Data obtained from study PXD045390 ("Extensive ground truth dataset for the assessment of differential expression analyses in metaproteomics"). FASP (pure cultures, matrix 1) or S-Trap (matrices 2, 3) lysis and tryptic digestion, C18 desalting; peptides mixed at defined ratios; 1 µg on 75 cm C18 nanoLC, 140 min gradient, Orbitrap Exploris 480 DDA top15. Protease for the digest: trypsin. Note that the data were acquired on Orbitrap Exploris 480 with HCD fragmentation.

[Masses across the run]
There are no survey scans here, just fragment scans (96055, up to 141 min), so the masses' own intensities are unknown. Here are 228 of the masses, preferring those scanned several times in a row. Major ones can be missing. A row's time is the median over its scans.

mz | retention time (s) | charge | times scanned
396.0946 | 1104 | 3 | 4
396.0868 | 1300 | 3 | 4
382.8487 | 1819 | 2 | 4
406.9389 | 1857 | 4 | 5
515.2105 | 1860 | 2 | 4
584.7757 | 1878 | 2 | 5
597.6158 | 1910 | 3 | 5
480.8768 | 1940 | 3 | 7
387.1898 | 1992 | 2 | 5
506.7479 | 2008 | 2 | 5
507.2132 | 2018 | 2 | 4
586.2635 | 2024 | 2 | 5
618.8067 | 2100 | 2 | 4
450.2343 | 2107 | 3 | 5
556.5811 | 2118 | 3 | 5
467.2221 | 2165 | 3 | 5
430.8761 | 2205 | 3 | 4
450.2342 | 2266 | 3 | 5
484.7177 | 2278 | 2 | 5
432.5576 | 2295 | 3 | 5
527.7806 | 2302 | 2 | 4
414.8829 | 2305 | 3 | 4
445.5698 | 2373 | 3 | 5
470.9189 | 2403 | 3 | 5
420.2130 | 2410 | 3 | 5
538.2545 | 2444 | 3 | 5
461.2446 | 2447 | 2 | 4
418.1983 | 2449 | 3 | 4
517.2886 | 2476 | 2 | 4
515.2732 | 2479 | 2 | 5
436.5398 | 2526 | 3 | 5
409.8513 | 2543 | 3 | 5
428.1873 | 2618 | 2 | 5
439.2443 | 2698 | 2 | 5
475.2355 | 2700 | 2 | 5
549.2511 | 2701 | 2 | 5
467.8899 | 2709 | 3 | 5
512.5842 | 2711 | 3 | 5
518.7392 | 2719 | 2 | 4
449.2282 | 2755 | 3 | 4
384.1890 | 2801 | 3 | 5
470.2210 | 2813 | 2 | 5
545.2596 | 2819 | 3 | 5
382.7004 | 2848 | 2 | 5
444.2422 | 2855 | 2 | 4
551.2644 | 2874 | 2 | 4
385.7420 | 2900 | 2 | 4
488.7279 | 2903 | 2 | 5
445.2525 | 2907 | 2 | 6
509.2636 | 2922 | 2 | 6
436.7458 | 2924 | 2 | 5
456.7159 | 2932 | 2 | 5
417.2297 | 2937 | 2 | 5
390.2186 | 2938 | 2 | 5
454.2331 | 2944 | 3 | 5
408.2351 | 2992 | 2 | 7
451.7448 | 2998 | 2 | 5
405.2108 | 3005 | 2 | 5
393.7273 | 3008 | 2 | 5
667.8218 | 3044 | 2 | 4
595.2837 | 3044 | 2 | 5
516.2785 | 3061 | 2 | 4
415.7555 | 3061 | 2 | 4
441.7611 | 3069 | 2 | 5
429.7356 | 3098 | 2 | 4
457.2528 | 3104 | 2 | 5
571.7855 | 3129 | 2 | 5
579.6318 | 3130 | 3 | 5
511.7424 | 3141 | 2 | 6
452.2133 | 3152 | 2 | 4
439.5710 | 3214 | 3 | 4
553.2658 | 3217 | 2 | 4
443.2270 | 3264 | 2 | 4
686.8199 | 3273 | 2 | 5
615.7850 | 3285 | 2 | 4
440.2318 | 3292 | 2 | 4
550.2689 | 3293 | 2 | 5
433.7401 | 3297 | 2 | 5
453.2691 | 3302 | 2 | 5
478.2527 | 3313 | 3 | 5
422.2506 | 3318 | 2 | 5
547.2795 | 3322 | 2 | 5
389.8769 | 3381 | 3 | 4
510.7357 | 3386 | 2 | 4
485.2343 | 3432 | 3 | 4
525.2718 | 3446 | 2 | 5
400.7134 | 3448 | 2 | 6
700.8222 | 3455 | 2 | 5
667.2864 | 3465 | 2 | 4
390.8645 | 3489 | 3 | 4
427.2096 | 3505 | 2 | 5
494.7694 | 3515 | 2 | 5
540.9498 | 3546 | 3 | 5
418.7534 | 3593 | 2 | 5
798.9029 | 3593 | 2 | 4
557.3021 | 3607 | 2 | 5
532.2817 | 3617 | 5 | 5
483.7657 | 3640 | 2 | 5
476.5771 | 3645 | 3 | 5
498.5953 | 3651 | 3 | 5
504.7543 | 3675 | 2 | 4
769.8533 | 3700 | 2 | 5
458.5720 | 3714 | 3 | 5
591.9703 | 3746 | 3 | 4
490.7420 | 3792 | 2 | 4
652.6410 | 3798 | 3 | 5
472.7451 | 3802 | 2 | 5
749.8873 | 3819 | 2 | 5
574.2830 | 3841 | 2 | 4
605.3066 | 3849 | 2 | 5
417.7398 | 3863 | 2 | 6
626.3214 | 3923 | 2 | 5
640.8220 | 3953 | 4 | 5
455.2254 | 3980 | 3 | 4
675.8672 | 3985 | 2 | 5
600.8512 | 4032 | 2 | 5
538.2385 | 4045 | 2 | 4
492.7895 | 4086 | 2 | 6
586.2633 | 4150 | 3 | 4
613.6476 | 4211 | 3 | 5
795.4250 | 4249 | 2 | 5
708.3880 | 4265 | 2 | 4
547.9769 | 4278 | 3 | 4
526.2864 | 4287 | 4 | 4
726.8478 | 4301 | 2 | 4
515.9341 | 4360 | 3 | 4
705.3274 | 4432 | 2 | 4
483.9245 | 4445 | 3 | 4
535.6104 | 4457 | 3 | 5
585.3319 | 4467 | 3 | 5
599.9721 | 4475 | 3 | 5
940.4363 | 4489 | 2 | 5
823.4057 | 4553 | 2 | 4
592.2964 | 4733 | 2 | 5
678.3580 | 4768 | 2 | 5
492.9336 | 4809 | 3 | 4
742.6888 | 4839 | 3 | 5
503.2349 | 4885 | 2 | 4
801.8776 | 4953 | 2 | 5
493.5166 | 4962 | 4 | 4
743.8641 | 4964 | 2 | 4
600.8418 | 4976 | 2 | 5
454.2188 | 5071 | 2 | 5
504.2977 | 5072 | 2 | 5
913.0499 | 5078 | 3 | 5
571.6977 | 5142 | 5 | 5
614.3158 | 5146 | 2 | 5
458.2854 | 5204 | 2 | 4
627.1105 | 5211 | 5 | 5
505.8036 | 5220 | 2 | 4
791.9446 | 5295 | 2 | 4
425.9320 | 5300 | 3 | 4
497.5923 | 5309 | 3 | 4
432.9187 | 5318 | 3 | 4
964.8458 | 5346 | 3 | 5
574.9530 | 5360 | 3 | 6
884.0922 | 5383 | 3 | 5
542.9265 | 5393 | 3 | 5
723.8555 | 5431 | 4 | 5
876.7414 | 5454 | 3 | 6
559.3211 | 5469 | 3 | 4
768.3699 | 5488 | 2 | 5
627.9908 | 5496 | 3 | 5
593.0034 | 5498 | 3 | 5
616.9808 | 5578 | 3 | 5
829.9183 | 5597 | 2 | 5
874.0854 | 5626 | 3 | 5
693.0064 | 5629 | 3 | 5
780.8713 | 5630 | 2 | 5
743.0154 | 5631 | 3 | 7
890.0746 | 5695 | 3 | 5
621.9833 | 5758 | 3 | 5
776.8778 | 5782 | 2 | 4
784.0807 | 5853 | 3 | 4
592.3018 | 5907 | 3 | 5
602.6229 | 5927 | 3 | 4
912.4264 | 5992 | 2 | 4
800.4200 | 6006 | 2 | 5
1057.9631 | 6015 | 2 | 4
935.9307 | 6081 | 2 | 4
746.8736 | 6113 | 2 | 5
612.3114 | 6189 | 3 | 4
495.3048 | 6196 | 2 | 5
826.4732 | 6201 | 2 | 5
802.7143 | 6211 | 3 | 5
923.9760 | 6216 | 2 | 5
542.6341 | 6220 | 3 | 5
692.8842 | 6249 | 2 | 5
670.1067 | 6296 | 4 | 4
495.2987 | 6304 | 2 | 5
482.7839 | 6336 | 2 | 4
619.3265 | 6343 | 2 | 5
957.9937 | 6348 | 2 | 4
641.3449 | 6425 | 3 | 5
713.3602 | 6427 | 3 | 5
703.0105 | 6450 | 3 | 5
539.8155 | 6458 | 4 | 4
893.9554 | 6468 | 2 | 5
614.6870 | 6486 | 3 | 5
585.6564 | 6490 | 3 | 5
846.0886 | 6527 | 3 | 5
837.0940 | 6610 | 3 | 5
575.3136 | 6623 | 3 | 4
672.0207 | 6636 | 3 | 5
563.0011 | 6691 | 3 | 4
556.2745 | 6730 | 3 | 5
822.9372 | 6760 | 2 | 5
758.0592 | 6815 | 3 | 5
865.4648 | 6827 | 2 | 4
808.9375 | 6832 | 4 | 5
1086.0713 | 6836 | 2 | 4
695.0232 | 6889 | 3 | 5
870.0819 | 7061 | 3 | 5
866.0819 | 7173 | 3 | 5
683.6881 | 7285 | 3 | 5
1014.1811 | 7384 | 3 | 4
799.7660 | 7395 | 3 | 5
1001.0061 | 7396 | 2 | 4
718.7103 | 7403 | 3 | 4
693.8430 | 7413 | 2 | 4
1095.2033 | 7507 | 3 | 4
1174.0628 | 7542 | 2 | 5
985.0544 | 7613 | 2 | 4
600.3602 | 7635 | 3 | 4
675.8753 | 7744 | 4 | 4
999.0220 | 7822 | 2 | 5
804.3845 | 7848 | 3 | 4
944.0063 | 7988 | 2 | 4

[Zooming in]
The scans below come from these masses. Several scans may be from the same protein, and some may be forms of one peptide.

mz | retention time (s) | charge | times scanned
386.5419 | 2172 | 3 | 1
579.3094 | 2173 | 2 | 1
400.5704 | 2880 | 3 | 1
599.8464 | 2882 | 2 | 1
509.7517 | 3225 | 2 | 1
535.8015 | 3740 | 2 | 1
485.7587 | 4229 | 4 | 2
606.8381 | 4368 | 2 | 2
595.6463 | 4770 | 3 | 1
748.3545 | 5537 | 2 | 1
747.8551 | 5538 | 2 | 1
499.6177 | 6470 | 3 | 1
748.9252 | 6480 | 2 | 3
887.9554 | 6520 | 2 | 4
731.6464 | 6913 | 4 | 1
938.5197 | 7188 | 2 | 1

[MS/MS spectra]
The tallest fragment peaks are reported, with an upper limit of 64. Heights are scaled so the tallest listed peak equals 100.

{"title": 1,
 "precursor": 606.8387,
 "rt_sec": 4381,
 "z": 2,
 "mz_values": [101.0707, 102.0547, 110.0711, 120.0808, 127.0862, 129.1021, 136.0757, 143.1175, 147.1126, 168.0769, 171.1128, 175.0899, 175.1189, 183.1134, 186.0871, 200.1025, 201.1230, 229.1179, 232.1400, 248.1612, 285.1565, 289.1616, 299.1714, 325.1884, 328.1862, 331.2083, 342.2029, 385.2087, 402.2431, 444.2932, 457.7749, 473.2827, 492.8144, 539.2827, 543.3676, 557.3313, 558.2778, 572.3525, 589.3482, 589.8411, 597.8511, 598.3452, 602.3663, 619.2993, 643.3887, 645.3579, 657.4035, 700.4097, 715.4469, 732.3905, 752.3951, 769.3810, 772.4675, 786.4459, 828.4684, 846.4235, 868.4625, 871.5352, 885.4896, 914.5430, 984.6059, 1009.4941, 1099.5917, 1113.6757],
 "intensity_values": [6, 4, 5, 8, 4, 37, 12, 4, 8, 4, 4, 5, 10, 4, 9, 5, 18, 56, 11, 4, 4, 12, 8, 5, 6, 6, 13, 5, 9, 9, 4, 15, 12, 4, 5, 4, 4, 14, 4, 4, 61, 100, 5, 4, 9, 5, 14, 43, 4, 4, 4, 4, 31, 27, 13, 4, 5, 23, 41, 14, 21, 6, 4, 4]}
Peak labels: imm Q = 101.0707 | y(1) = 175.1189 | a(2) = 201.1230 | b(2) = 229.1179 | y(2) = 232.1400 | int VGQ = 285.1565 | y(3) = 289.1616 | int GAVA = 299.1714 | b(3) = 328.1862 | b(4) = 385.2087 | y(4) = 402.2431 | y(5) = 473.2827 | y(6) = 572.3525 | y(7) = 643.3887 | y(8) = 700.4097 | y(9) = 828.4684 | y(10)-NH3 = 868.4625 | y(10) = 885.4896 | y(12) = 1099.5917
Candidate sequences: {"LDVGQGAVAIGGR": "firm"}

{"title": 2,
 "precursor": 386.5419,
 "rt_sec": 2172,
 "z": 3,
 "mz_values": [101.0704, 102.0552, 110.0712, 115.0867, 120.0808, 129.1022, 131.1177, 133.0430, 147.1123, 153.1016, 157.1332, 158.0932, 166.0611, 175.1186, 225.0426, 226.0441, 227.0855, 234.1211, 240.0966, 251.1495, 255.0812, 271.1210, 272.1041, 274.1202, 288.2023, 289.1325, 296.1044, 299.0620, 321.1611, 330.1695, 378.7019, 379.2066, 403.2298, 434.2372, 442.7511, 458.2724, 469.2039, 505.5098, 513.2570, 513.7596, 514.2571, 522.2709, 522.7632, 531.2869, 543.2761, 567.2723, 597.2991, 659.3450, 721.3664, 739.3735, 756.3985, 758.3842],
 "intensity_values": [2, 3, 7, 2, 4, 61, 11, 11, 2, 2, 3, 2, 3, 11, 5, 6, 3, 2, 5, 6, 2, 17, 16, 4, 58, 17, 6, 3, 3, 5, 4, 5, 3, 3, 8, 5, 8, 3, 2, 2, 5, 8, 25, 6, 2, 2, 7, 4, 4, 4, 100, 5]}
Peak labels: imm Q = 101.0704 | imm C(cam) = 133.0430 | y(1)-NH3 = 158.0932 | y(1) = 175.1186 | b(2) = 274.1202 | y(2) = 288.2023 | int C[Carbamidomethyl]K = 289.1325 | y(6)++ = 378.7019 | y(3) = 403.2298 | y(7)-NH3++ = 434.2372 | y(7)++ = 442.7511 | int PQQD = 469.2039 | y(8)-H2O++ = 513.7596 | y(4)-NH3 = 514.2571 | y(8)++ = 522.7632 | y(4) = 531.2869 | y(5) = 659.3450 | y(6)-NH3 = 739.3735 | y(6) = 756.3985
Candidate sequences: {"LC[Carbamidomethyl]KPQQDIR": "firm"}

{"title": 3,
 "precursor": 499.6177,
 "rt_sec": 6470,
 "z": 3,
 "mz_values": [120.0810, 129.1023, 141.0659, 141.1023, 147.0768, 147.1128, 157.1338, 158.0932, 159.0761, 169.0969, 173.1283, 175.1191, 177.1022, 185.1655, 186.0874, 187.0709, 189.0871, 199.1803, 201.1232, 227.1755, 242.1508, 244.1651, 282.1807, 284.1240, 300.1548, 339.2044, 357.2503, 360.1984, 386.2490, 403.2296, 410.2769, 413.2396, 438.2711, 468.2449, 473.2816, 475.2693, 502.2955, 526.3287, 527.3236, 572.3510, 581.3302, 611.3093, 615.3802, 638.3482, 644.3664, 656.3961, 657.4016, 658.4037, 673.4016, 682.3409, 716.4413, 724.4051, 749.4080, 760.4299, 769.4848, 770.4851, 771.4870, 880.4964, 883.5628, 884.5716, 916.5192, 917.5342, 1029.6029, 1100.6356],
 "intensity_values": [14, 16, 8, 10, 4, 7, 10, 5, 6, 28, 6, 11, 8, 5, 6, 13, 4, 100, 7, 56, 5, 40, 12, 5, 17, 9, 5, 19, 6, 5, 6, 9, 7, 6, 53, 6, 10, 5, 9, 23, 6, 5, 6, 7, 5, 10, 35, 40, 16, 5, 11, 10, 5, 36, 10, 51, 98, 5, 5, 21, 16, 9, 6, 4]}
Peak labels: y(1)-NH3 = 158.0932 | a(2) = 159.0761 | y(1) = 175.1191 | b(2) = 187.0709 | int AIG = 242.1508 | int LPA = 282.1807 | b(3) = 300.1548 | int PAIG = 339.2044 | y(3) = 360.1984 | int PAIGV = 438.2711 | b(5) = 468.2449 | y(4) = 473.2816 | y(5) = 572.3510 | b(6) = 581.3302 | b(7) = 638.3482 | y(6) = 673.4016 | y(7) = 760.4299 | y(9) = 916.5192 | y(10) = 1029.6029 | y(11) = 1100.6356
Candidate sequences: {"ADLPAIGVSTVLNAR": "firm"}

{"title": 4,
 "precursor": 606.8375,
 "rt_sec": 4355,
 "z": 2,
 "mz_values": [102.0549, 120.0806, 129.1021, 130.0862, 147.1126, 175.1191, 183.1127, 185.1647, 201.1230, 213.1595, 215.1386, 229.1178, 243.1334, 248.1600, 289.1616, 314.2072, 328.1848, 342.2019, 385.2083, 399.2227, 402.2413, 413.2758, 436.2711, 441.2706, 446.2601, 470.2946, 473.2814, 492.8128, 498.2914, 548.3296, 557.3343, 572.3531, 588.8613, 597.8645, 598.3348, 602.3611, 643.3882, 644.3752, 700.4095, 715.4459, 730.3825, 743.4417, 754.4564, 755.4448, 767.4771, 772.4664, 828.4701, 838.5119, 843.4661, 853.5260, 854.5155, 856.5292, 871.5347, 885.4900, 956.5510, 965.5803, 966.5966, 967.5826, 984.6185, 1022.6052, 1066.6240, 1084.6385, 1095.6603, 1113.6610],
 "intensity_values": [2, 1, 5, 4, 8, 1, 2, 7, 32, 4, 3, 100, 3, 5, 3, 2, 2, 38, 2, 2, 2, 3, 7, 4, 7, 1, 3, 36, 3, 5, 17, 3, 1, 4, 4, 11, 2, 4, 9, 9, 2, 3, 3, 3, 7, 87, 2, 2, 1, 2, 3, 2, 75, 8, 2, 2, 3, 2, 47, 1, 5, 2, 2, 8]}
The same precursor as scan 1 and at about the same time. Recurring here: scan 1's y(3), y(4), y(5), y(6), y(7), y(8), y(9) and y(10).
Peak labels: y(1) = 175.1191 | a(2) = 201.1230 | b(2) = 229.1178 | y(3) = 289.1616 | b(3) = 328.1848 | b(4) = 385.2083 | y(4) = 402.2413 | y(5) = 473.2814 | y(6) = 572.3531 | y(7) = 643.3882 | y(8) = 700.4095 | y(9) = 828.4701 | y(10) = 885.4900
Candidate sequences: {"LDVGQGAVAIGGR": "firm"}

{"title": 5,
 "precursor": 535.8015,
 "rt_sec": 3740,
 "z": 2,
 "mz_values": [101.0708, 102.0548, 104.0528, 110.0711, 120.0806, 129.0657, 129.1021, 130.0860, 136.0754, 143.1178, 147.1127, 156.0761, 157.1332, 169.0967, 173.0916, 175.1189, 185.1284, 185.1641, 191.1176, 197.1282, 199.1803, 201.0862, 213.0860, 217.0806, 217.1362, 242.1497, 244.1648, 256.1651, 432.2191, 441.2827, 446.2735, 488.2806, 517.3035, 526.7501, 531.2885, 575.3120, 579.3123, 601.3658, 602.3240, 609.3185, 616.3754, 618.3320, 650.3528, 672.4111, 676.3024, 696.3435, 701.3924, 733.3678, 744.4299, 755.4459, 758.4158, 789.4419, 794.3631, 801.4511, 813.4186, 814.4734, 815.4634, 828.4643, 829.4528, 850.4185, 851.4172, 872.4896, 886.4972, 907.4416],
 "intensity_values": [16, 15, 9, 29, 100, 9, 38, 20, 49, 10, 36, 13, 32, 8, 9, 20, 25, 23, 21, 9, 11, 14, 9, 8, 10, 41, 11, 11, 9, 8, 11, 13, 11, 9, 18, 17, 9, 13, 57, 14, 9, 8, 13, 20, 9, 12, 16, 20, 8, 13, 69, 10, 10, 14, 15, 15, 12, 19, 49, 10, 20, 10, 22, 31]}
Peak labels: a(2) = 101.0708 | imm E = 102.0548 | b(2) = 129.0657 | y(1) = 175.1189 | b(3) = 242.1497 | y(4) = 432.2191 | y(5) = 531.2885 | y(6) = 602.3240 | y(7) = 701.3924 | y(8) = 758.4158 | y(9) = 829.4528
Candidate sequences: {"AGLAGVAVEAGR": "firm"}

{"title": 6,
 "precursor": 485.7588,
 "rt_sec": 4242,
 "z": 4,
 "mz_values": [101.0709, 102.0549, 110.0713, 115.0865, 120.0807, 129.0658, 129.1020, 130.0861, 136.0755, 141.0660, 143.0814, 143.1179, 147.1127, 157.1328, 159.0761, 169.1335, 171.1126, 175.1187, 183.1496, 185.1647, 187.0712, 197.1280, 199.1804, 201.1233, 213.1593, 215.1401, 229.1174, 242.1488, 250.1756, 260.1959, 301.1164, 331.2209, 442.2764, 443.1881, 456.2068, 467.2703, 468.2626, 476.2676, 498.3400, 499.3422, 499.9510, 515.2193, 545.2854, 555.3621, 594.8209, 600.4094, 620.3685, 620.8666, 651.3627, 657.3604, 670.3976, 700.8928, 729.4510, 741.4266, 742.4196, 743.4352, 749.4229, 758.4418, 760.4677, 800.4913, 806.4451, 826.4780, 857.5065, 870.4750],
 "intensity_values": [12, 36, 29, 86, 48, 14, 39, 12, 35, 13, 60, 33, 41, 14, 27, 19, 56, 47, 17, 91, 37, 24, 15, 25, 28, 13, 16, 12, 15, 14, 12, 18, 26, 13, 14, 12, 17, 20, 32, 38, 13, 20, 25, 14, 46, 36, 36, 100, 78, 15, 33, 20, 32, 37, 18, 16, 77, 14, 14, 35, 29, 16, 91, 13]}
Peak labels: imm E = 102.0549 | a(2) = 115.0865 | b(2) = 143.0814 | y(1) = 175.1187 | int GEN = 301.1164 | y(2) = 331.2209 | b(5) = 443.1881 | y(13)+++ = 499.9510 | y(9)++ = 545.2854 | y(10)++ = 594.8209 | y(11)++ = 651.3627 | y(12)++ = 700.8928 | y(13)++ = 749.4229 | y(14)++ = 806.4451
Candidate sequences: {"AAGENPVIVALKDESDRR": "firm"}
Apparently also in the isolation window: LGAEGAVLLK, 2+, precursor 485.80. Ions: y(1) = 147.1127 | b(2) = 171.1126 | b(3) = 242.1488 | y(2) = 260.1959 | y(6) = 600.4094 | y(7) = 729.4510 | y(8) = 800.4913 | y(9) = 857.5065

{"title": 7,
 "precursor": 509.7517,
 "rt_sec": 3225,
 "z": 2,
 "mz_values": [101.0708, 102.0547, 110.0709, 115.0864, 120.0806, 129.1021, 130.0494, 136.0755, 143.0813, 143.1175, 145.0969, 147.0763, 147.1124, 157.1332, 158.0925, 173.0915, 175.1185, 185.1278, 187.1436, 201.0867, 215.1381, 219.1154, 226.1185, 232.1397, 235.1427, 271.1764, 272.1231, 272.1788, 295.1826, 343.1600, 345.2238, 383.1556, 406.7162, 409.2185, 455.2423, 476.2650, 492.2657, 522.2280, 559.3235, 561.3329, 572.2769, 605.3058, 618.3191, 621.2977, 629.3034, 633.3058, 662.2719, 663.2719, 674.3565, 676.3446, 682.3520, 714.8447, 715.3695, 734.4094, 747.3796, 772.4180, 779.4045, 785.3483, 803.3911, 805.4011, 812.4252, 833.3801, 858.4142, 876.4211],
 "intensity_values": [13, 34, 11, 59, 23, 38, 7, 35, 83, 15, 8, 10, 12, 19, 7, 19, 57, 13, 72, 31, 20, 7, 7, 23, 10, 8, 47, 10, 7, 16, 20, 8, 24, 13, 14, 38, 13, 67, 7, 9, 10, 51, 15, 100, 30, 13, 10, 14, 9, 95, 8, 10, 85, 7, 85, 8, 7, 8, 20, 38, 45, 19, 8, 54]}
Peak labels: imm E = 102.0547 | a(2) = 115.0864 | b(2) = 143.0813 | y(1)-NH3 = 158.0925 | y(1) = 175.1185 | y(2) = 232.1397 | b(3) = 272.1231 | b(4) = 343.1600 | y(3) = 345.2238 | y(4) = 476.2650 | y(5) = 605.3058 | y(6) = 676.3446 | y(7) = 747.3796 | y(8)-H2O = 858.4142 | y(8) = 876.4211
Candidate sequences: {"AAEAAEMLGR": "firm"}
Apparently also in the isolation window: RSYDVPPPGGESLR, 3+, precursor 510.59. Ions: b(4) = 522.2280 | y(6) = 618.3191 | b(5) = 621.2977 | y(7) = 715.3695 | y(8) = 812.4252

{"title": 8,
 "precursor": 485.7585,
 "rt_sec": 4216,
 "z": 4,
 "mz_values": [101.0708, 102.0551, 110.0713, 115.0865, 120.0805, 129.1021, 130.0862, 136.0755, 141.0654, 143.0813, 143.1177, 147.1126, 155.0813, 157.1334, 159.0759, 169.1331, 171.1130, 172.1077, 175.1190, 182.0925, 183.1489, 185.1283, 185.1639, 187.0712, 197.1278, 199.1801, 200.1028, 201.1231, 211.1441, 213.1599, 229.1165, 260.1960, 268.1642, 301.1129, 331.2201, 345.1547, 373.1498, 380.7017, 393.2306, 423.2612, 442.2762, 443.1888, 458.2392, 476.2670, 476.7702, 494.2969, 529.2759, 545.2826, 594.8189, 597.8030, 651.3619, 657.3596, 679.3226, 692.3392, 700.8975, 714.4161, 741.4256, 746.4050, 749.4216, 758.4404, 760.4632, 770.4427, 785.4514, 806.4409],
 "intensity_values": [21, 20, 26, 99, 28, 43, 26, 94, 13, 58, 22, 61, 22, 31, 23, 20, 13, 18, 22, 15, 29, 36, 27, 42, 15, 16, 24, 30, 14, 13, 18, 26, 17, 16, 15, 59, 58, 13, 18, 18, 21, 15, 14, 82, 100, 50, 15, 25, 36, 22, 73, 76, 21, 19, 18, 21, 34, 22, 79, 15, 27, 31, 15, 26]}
Same precursor as scan 6 and at about the same time. Recurring here: scan 6's y(1), y(2), y(9)++, y(10)++, y(11)++, y(12)++, y(13)++ and y(14)++.
Peak labels: imm E = 102.0551 | a(2) = 115.0865 | b(2) = 143.0813 | a(3) = 172.1077 | y(1) = 175.1190 | b(3)-H2O = 182.0925 | b(3) = 200.1028 | int GEN = 301.1129 | y(2) = 331.2201 | b(5) = 443.1888 | y(9)++ = 545.2826 | y(10)++ = 594.8189 | y(11)++ = 651.3619 | y(12)++ = 700.8975 | y(13)++ = 749.4216 | y(14)++ = 806.4409
Candidate sequences: {"AAGENPVIVALKDESDRR": "firm"}

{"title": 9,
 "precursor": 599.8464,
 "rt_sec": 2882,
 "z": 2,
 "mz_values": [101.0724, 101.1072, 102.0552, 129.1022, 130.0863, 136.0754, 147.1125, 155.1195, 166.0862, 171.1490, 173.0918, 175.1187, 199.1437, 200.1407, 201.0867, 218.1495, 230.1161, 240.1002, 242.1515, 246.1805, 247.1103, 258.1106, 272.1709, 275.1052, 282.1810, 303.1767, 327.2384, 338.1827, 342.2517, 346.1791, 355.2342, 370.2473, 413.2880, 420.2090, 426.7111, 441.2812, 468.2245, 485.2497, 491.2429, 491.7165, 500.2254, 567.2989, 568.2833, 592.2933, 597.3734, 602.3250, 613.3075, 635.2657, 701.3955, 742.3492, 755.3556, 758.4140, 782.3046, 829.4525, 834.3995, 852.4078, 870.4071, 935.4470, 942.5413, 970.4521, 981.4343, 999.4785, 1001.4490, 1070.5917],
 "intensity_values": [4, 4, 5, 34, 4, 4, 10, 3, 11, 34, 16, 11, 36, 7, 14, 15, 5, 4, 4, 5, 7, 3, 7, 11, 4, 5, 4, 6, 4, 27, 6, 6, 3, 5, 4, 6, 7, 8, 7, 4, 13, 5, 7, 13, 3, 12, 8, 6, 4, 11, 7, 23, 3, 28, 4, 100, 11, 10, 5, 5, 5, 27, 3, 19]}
Compared with scan 5, this peptide measures about 128.09 Da heavier. Recurring here: scan 5's y(1), y(6), y(7), y(8) and y(9). Shifted by that mass: scan 5's b(3) to 370.2473 (b(4) here).
Peak labels: a(1) = 101.1072 | imm E = 102.0552 | y(1) = 175.1187 | b(2) = 200.1407 | y(3) = 303.1767 | a(4) = 342.2517 | b(4) = 370.2473 | a(5) = 413.2880 | b(5) = 441.2812 | b(7) = 597.3734 | y(6) = 602.3250 | y(7) = 701.3955 | y(8) = 758.4140 | y(9) = 829.4525 | y(10) = 942.5413 | y(12) = 1070.5917
Candidate sequences: {"KAGLAGVAVEAGR": "firm"}
Apparently also in the isolation window: VVM[Oxidation]PYTASDAK, 2+, precursor 599.30. Ions: y(1) = 147.1125 | b(2) = 199.1437 | y(2) = 218.1495 | b(3) = 346.1791 | y(4) = 420.2090 | y(5) = 491.2429 | y(6) = 592.2933 | y(7) = 755.3556 | y(8) = 852.4078

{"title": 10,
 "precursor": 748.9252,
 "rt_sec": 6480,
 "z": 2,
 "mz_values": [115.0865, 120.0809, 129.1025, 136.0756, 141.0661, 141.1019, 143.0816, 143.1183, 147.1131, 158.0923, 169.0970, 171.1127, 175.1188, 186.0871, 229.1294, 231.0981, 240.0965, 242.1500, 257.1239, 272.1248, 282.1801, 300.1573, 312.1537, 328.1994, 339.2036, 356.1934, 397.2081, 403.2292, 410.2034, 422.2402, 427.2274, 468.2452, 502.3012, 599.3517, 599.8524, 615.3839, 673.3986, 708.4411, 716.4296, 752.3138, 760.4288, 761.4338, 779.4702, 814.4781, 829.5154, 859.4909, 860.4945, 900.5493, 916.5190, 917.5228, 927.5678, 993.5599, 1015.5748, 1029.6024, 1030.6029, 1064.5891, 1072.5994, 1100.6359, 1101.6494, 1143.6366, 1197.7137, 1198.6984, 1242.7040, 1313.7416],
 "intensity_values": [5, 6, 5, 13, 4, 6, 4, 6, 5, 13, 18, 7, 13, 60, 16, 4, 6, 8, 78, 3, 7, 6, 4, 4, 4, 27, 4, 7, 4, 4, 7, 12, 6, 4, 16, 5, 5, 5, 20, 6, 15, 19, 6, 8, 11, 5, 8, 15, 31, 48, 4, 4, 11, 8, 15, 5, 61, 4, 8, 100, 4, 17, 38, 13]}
Same neutral mass as scan 3, at another charge and at about the same time. Recurring here: that scan's b(3), b(5), y(1), y(6), y(7), y(9), y(10) and y(11).
Peak labels: y(1)-NH3 = 158.0923 | y(1) = 175.1188 | y(2)-NH3 = 229.1294 | b(3) = 300.1573 | b(4) = 397.2081 | b(5) = 468.2452 | y(12)++ = 599.3517 | y(6) = 673.3986 | y(7) = 760.4288 | y(8) = 859.4909 | y(9) = 916.5190 | y(10) = 1029.6024 | y(11) = 1100.6359
Candidate sequences: {"ADLPAIGVSTVLNAR": "firm"}
Apparently also in the isolation window: NAAVAGDAITLVLDR, 2+, precursor 749.92. Ions: b(2) = 186.0871 | b(3) = 257.1239 | b(4) = 356.1934 | y(3) = 403.2292 | b(5) = 427.2274 | y(4) = 502.3012 | y(5) = 615.3839 | y(6) = 716.4296 | y(7) = 829.5154 | y(8) = 900.5493 | y(9) = 1015.5748 | y(10) = 1072.5994 | y(11) = 1143.6366 | y(12) = 1242.7040 | y(13) = 1313.7416

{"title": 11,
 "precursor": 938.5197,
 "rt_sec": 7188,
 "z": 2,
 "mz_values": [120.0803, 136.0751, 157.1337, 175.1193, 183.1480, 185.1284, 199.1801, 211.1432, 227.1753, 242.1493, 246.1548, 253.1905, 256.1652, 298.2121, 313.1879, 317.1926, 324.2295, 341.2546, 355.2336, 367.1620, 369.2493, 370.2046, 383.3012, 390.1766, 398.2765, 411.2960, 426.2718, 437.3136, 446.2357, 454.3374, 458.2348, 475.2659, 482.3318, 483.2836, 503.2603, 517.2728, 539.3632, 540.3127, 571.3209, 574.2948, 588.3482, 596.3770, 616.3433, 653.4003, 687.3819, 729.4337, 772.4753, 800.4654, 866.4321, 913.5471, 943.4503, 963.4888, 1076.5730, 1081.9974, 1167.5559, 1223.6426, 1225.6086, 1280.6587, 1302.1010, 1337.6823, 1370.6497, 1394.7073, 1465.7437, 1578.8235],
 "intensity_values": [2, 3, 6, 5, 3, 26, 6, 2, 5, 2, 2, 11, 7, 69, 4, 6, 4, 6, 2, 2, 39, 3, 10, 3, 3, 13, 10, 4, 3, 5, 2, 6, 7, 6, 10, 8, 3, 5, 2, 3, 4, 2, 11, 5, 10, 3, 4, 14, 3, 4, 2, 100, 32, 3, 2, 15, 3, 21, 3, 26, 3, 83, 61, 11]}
Peak labels: imm F = 120.0803 | imm Y = 136.0751 | a(2) = 157.1337 | y(1) = 175.1193 | int LP-CO = 183.1480 | b(2) = 185.1284 | int II-CO = 199.1801 | int LP = 211.1432 | int II = 227.1753 | int IAG = 242.1493 | y(2) = 246.1548 | b(3) = 298.2121 | y(3) = 317.1926 | int IIAG = 355.2336 | int AIIA = 369.2493 | a(4) = 383.3012 | b(4) = 411.2960 | y(4) = 446.2357 | a(5) = 454.3374 | b(5) = 482.3318 | y(5) = 517.2728 | b(7) = 596.3770 | y(6) = 616.3433 | b(8) = 653.4003 | a(9) = 772.4753 | b(9) = 800.4654 | y(8) = 866.4321 | b(10) = 913.5471 | y(9) = 963.4888 | y(10) = 1076.5730 | y(11) = 1223.6426 | y(12) = 1280.6587 | y(13) = 1337.6823 | y(14) = 1394.7073 | y(15) = 1465.7437 | y(16) = 1578.8235
Candidate sequences: {"LAIIAGGGFLPSYVAEAAR": "firm"}

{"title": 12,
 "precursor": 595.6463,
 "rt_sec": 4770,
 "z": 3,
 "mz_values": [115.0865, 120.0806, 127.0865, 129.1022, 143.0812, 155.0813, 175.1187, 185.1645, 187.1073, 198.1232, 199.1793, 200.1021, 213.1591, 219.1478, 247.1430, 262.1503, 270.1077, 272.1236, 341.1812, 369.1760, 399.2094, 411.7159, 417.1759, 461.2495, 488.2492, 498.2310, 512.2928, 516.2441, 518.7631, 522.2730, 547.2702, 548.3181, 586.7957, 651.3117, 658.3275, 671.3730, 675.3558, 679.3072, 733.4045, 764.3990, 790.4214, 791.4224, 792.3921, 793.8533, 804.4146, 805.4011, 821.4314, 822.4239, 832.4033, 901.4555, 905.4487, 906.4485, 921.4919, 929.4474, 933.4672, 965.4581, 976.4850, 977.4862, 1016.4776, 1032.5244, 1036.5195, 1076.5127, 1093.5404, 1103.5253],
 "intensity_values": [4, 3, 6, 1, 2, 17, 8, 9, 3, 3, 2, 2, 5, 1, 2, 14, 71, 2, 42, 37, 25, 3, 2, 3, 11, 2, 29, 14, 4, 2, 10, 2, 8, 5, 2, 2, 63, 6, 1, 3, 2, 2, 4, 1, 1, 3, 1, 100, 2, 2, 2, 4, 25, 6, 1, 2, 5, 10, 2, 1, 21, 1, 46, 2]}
Peak labels: a(2) = 115.0865 | b(2) = 143.0812 | y(1) = 175.1187 | b(3) = 200.1021 | y(12)++ = 671.3730 | b(16)++ = 805.4011 | y(15)++ = 821.4314 | y(8) = 933.4672 | y(9) = 1032.5244
Candidate sequences: {"AAGENPVIVALKDESDR at M+1": "speculative"}

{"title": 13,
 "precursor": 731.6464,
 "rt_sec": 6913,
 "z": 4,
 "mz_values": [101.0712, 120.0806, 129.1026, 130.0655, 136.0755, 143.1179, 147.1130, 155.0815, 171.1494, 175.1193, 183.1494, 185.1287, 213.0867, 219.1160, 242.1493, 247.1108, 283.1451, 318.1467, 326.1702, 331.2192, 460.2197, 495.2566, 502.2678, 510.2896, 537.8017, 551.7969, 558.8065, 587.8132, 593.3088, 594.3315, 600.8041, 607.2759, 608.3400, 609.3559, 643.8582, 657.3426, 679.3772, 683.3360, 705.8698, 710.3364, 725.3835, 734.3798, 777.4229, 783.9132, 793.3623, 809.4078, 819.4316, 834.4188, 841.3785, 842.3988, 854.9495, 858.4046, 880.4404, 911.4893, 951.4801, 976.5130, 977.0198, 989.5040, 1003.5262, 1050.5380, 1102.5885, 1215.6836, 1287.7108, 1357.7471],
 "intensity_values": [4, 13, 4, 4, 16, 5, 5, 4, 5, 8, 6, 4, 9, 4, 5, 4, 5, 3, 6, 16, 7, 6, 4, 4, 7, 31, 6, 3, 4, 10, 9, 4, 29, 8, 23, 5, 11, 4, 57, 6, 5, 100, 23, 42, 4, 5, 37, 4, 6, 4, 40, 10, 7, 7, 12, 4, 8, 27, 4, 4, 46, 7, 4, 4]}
Peak labels: int GP = 155.0815 | a(2) = 171.1494 | y(1) = 175.1193 | int IA = 185.1287 | int PD = 213.0867 | int AAV = 242.1493 | int PDL = 326.1702 | y(2) = 331.2192 | b(10)++ = 495.2566 | int PDLLA = 510.2896 | b(11)++ = 551.7969 | b(6) = 593.3088 | y(11)++ = 600.8041 | b(12)++ = 608.3400 | b(13)++ = 643.8582 | y(12)++ = 657.3426 | b(14)++ = 679.3772 | y(13)++ = 705.8698 | y(14)++ = 734.3798 | b(8) = 777.4229 | y(15)++ = 783.9132 | y(16)++ = 819.4316 | y(7)-NH3 = 841.3785 | y(17)++ = 854.9495 | y(7) = 858.4046 | y(18)++ = 911.4893 | b(10) = 989.5040 | b(11) = 1102.5885 | b(12) = 1215.6836 | b(14) = 1357.7471
Candidate sequences: {"VVGAHEIAPDLLAAVGPLGTAIPGEEDRR": "firm"}
Apparently also in the isolation window: M[Oxidation]VAAAPGLSAEQVAAVTADFEK, 3+, precursor 731.37. Ions: y(1) = 147.1130 | b(2) = 247.1108 | b(3) = 318.1467 | b(5) = 460.2197 | y(6) = 710.3364 | y(7) = 809.4078 | y(8) = 880.4404 | y(9) = 951.4801

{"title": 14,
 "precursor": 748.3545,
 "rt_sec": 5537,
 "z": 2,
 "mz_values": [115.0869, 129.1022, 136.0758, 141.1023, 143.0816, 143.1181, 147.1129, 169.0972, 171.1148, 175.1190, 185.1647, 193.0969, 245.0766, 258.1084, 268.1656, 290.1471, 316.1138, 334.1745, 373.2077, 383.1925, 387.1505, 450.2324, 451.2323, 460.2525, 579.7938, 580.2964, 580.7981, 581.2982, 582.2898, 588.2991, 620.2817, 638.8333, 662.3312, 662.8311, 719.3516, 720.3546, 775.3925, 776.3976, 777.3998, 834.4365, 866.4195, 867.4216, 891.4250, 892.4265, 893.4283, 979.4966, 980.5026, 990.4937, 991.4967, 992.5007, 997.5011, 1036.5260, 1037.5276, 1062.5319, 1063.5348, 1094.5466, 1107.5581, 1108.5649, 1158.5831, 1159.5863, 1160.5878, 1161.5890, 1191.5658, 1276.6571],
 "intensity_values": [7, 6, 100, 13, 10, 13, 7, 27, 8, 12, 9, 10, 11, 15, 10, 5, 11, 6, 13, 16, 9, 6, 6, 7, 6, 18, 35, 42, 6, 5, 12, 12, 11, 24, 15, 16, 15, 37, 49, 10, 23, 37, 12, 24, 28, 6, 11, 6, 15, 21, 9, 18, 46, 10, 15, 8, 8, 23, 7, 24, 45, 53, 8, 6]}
Peak labels: a(2) = 115.0869 | b(2) = 143.0816 | y(1) = 175.1190 | b(3) = 258.1084 | y(2) = 290.1471 | b(4) = 387.1505 | y(4) = 460.2525 | y(5) = 620.2817 | y(6) = 719.3516 | y(6) M+1 = 720.3546 | y(7) = 866.4195 | y(7) M+1 = 867.4216 | y(8) = 979.4966 | y(8) M+1 = 980.5026 | y(9) = 1036.5260 | y(9) M+1 = 1037.5276 | y(10) = 1107.5581 | y(10) M+1 = 1108.5649
Candidate sequences: {"AADEAGLFVC[Carbamidomethyl]GIDR at M+2": "good"}

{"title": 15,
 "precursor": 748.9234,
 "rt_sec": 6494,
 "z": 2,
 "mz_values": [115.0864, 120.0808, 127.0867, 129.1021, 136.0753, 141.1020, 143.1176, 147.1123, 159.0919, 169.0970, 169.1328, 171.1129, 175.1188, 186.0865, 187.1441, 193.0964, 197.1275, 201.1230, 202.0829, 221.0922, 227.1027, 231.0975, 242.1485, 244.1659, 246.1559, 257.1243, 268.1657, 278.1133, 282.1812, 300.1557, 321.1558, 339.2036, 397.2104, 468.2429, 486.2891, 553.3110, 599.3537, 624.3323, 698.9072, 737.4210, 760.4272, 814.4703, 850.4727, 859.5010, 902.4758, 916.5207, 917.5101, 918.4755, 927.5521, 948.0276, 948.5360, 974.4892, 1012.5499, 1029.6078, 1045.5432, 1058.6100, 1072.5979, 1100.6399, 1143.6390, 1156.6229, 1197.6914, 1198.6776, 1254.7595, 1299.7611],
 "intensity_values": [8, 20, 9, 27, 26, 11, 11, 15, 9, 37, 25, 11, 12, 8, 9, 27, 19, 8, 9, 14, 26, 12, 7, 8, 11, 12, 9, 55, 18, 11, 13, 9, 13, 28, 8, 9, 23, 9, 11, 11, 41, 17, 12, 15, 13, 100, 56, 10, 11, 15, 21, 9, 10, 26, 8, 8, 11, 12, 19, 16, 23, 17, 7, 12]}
The same neutral mass as scan 3, at another charge and at about the same time. Shared peaks include that scan's b(3), b(5), y(1), y(7), y(9), y(10) and y(11).
Peak labels: y(1) = 175.1188 | int AIG = 242.1485 | y(2) = 246.1559 | int LPA = 282.1812 | b(3) = 300.1557 | int PAIG = 339.2036 | b(4) = 397.2104 | b(5) = 468.2429 | y(12)++ = 599.3537 | b(8) = 737.4210 | y(7) = 760.4272 | y(8) = 859.5010 | y(9) = 916.5207 | y(10) = 1029.6078 | y(11) = 1100.6399 | y(12) = 1197.6914
Candidate sequences: {"ADLPAIGVSTVLNAR": "firm"}

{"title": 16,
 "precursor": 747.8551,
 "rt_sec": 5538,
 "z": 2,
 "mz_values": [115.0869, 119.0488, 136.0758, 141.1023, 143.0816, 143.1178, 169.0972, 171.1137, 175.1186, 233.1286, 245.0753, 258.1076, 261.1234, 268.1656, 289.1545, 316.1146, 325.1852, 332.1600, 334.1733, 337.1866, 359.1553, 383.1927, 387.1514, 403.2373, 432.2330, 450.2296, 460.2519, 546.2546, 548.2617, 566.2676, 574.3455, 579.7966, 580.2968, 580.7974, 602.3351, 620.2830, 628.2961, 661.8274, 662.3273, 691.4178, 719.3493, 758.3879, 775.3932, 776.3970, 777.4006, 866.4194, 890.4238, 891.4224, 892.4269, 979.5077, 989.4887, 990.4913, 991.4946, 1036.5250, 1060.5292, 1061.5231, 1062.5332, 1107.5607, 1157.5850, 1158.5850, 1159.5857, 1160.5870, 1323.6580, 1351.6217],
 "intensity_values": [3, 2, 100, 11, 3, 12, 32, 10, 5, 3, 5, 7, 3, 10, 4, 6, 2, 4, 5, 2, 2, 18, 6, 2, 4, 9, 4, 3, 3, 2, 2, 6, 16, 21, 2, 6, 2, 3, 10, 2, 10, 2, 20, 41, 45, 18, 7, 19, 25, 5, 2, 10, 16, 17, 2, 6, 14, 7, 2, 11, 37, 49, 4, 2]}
Peak labels: a(2) = 115.0869 | b(2) = 143.0816 | y(1) = 175.1186 | b(3) = 258.1076 | a(4) = 359.1553 | b(4) = 387.1514 | y(4) = 460.2519 | y(5) = 620.2830 | b(7) = 628.2961 | y(6) = 719.3493 | y(7) = 866.4194 | y(8) = 979.5077 | y(9) = 1036.5250 | y(10) = 1107.5607 | y(12) = 1351.6217
Candidate sequences: {"AADEAGLFVC[Carbamidomethyl]GIDR at M+1": "good"}

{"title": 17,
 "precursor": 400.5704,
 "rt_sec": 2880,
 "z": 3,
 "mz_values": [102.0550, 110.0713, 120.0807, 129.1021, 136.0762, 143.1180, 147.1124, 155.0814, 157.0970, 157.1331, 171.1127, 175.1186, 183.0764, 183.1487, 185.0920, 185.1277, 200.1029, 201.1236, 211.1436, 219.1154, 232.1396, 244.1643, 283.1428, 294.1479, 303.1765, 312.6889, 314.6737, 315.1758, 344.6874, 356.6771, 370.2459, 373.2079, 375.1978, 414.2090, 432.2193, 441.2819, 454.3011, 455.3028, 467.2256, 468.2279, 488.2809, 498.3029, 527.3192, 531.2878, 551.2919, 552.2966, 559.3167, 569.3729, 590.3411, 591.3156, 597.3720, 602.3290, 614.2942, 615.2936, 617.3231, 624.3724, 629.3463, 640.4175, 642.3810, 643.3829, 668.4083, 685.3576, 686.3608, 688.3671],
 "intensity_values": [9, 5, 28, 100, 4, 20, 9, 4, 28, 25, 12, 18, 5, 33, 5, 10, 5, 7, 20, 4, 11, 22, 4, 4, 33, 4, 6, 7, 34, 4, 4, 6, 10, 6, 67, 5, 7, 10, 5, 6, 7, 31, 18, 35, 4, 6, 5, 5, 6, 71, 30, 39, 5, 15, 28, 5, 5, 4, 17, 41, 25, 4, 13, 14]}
Peak labels: imm E = 102.0550 | b(3)-H2O++ = 120.0807 | y(1) = 175.1186 | y(2) = 232.1396 | y(3) = 303.1765 | b(4) = 370.2459 | y(4)-H2O = 414.2090 | y(4) = 432.2193 | b(5) = 441.2819 | b(6) = 498.3029 | y(5) = 531.2878 | a(7) = 569.3729 | b(7) = 597.3720 | y(6) = 602.3290 | a(8) = 640.4175 | b(8) = 668.4083
Candidate sequences: {"KAGLAGVAVEAGR at M+1": "firm"}

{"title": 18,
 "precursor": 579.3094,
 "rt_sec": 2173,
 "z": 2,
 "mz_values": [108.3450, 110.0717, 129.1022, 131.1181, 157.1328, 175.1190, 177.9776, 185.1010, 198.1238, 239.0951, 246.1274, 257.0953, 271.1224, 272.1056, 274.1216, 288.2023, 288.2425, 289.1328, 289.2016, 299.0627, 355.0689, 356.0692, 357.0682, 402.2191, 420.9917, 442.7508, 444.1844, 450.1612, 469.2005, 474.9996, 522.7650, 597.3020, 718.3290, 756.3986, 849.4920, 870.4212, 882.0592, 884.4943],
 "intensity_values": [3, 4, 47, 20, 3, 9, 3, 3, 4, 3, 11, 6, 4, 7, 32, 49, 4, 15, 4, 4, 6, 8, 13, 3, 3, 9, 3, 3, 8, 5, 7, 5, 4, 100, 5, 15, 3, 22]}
The same neutral mass as scan 2, in a different charge state and at about the same time. Recurring here: that scan's b(2), y(1), y(2), y(6), y(7)++ and y(8)++.
Peak labels: y(1) = 175.1190 | a(2) = 246.1274 | b(2) = 274.1216 | y(2) = 288.2023 | int C[Carbamidomethyl]K = 289.1328 | b(3) = 402.2191 | y(7)++ = 442.7508 | int PQQD = 469.2005 | y(8)++ = 522.7650 | y(6) = 756.3986 | b(7) = 870.4212 | y(7) = 884.4943
Candidate sequences: {"LC[Carbamidomethyl]KPQQDIR": "firm"}

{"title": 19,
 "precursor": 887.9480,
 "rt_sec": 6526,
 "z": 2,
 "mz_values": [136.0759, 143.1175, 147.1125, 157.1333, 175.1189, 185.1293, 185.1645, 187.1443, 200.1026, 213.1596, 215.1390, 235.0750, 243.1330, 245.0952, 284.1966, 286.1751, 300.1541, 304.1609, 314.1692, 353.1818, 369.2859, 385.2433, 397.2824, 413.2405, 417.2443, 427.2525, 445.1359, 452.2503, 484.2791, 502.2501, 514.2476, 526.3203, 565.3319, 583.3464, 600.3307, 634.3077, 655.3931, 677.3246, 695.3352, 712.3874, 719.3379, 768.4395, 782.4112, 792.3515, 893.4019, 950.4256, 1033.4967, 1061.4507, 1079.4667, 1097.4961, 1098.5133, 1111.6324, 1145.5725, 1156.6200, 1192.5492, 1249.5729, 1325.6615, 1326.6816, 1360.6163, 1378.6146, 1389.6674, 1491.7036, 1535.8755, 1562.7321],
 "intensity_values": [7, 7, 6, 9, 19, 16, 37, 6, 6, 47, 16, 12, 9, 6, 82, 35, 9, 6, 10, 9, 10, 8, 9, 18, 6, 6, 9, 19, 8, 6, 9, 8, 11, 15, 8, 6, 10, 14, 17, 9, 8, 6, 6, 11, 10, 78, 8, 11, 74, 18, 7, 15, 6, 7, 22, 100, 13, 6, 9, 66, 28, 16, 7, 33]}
Peak labels: int AL-CO = 157.1333 | y(1) = 175.1189 | int AL = 185.1293 | a(2) = 185.1645 | b(2) = 213.1596 | int LE-CO = 215.1390 | int LE = 243.1330 | b(3) = 284.1966 | int LEG = 300.1541 | y(2) = 304.1609 | int ALE = 314.1692 | a(4) = 369.2859 | b(4) = 397.2824 | int VALE = 413.2405 | y(3) = 417.2443 | b(5) = 526.3203 | b(6)-H2O = 565.3319 | b(6) = 583.3464 | y(5) = 677.3246 | y(6) = 792.3515 | y(7) = 893.4019 | y(8) = 950.4256 | y(9)-H2O = 1061.4507 | y(9) = 1079.4667 | y(10) = 1192.5492 | y(11) = 1249.5729 | y(12)-H2O = 1360.6163 | y(12) = 1378.6146 | y(13) = 1491.7036 | y(14) = 1562.7321
Candidate sequences: {"IVALEGLEGTDEMLER": "firm"}

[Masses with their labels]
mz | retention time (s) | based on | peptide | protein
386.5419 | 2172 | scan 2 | LC[Carbamidomethyl]KPQQDIR | LpxI family protein (Q1MH43)
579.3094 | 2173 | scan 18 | LC[Carbamidomethyl]KPQQDIR | LpxI family protein (Q1MH43)
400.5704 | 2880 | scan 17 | KAGLAGVAVEAGR at M+1 | LpxI family protein (Q1MH43)
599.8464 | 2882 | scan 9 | KAGLAGVAVEAGR | LpxI family protein (Q1MH43)
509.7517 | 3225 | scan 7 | AAEAAEMLGR | LpxI family protein (Q1MH43)
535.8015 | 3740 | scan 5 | AGLAGVAVEAGR | LpxI family protein (Q1MH43)
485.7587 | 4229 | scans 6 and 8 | AAGENPVIVALKDESDRR | LpxI family protein (Q1MH43)
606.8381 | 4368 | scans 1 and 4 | LDVGQGAVAIGGR | LpxI family protein (Q1MH43)
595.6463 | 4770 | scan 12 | AAGENPVIVALKDESDR at M+1 (only a guess) | LpxI family protein (Q1MH43), if the peptide is right
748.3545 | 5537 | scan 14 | AADEAGLFVC[Carbamidomethyl]GIDR at M+2 | LpxI family protein (Q1MH43)
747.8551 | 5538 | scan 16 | AADEAGLFVC[Carbamidomethyl]GIDR at M+1 | LpxI family protein (Q1MH43)
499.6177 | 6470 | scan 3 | ADLPAIGVSTVLNAR | LpxI family protein (Q1MH43)
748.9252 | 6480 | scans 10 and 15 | ADLPAIGVSTVLNAR | LpxI family protein (Q1MH43)
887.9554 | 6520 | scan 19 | IVALEGLEGTDEMLER | LpxI family protein (Q1MH43)
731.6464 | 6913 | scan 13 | VVGAHEIAPDLLAAVGPLGTAIPGEEDRR | LpxI family protein (Q1MH43)
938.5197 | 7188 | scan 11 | LAIIAGGGFLPSYVAEAAR | LpxI family protein (Q1MH43)

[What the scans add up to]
- Scans 1, 2, 3, 4, 5, 6, 7, 8, 9, 10, 11, 13, 14, 15, 16, 17, 18 and 19: 11 peptides of LpxI family protein (RL2232, Q1MH43, Rhizobium johnstonii). These scans cover residues 12-48, 132-160, 165-203, 224-260 and 272-285 of its 293 residues. Scan 12 may belong here too.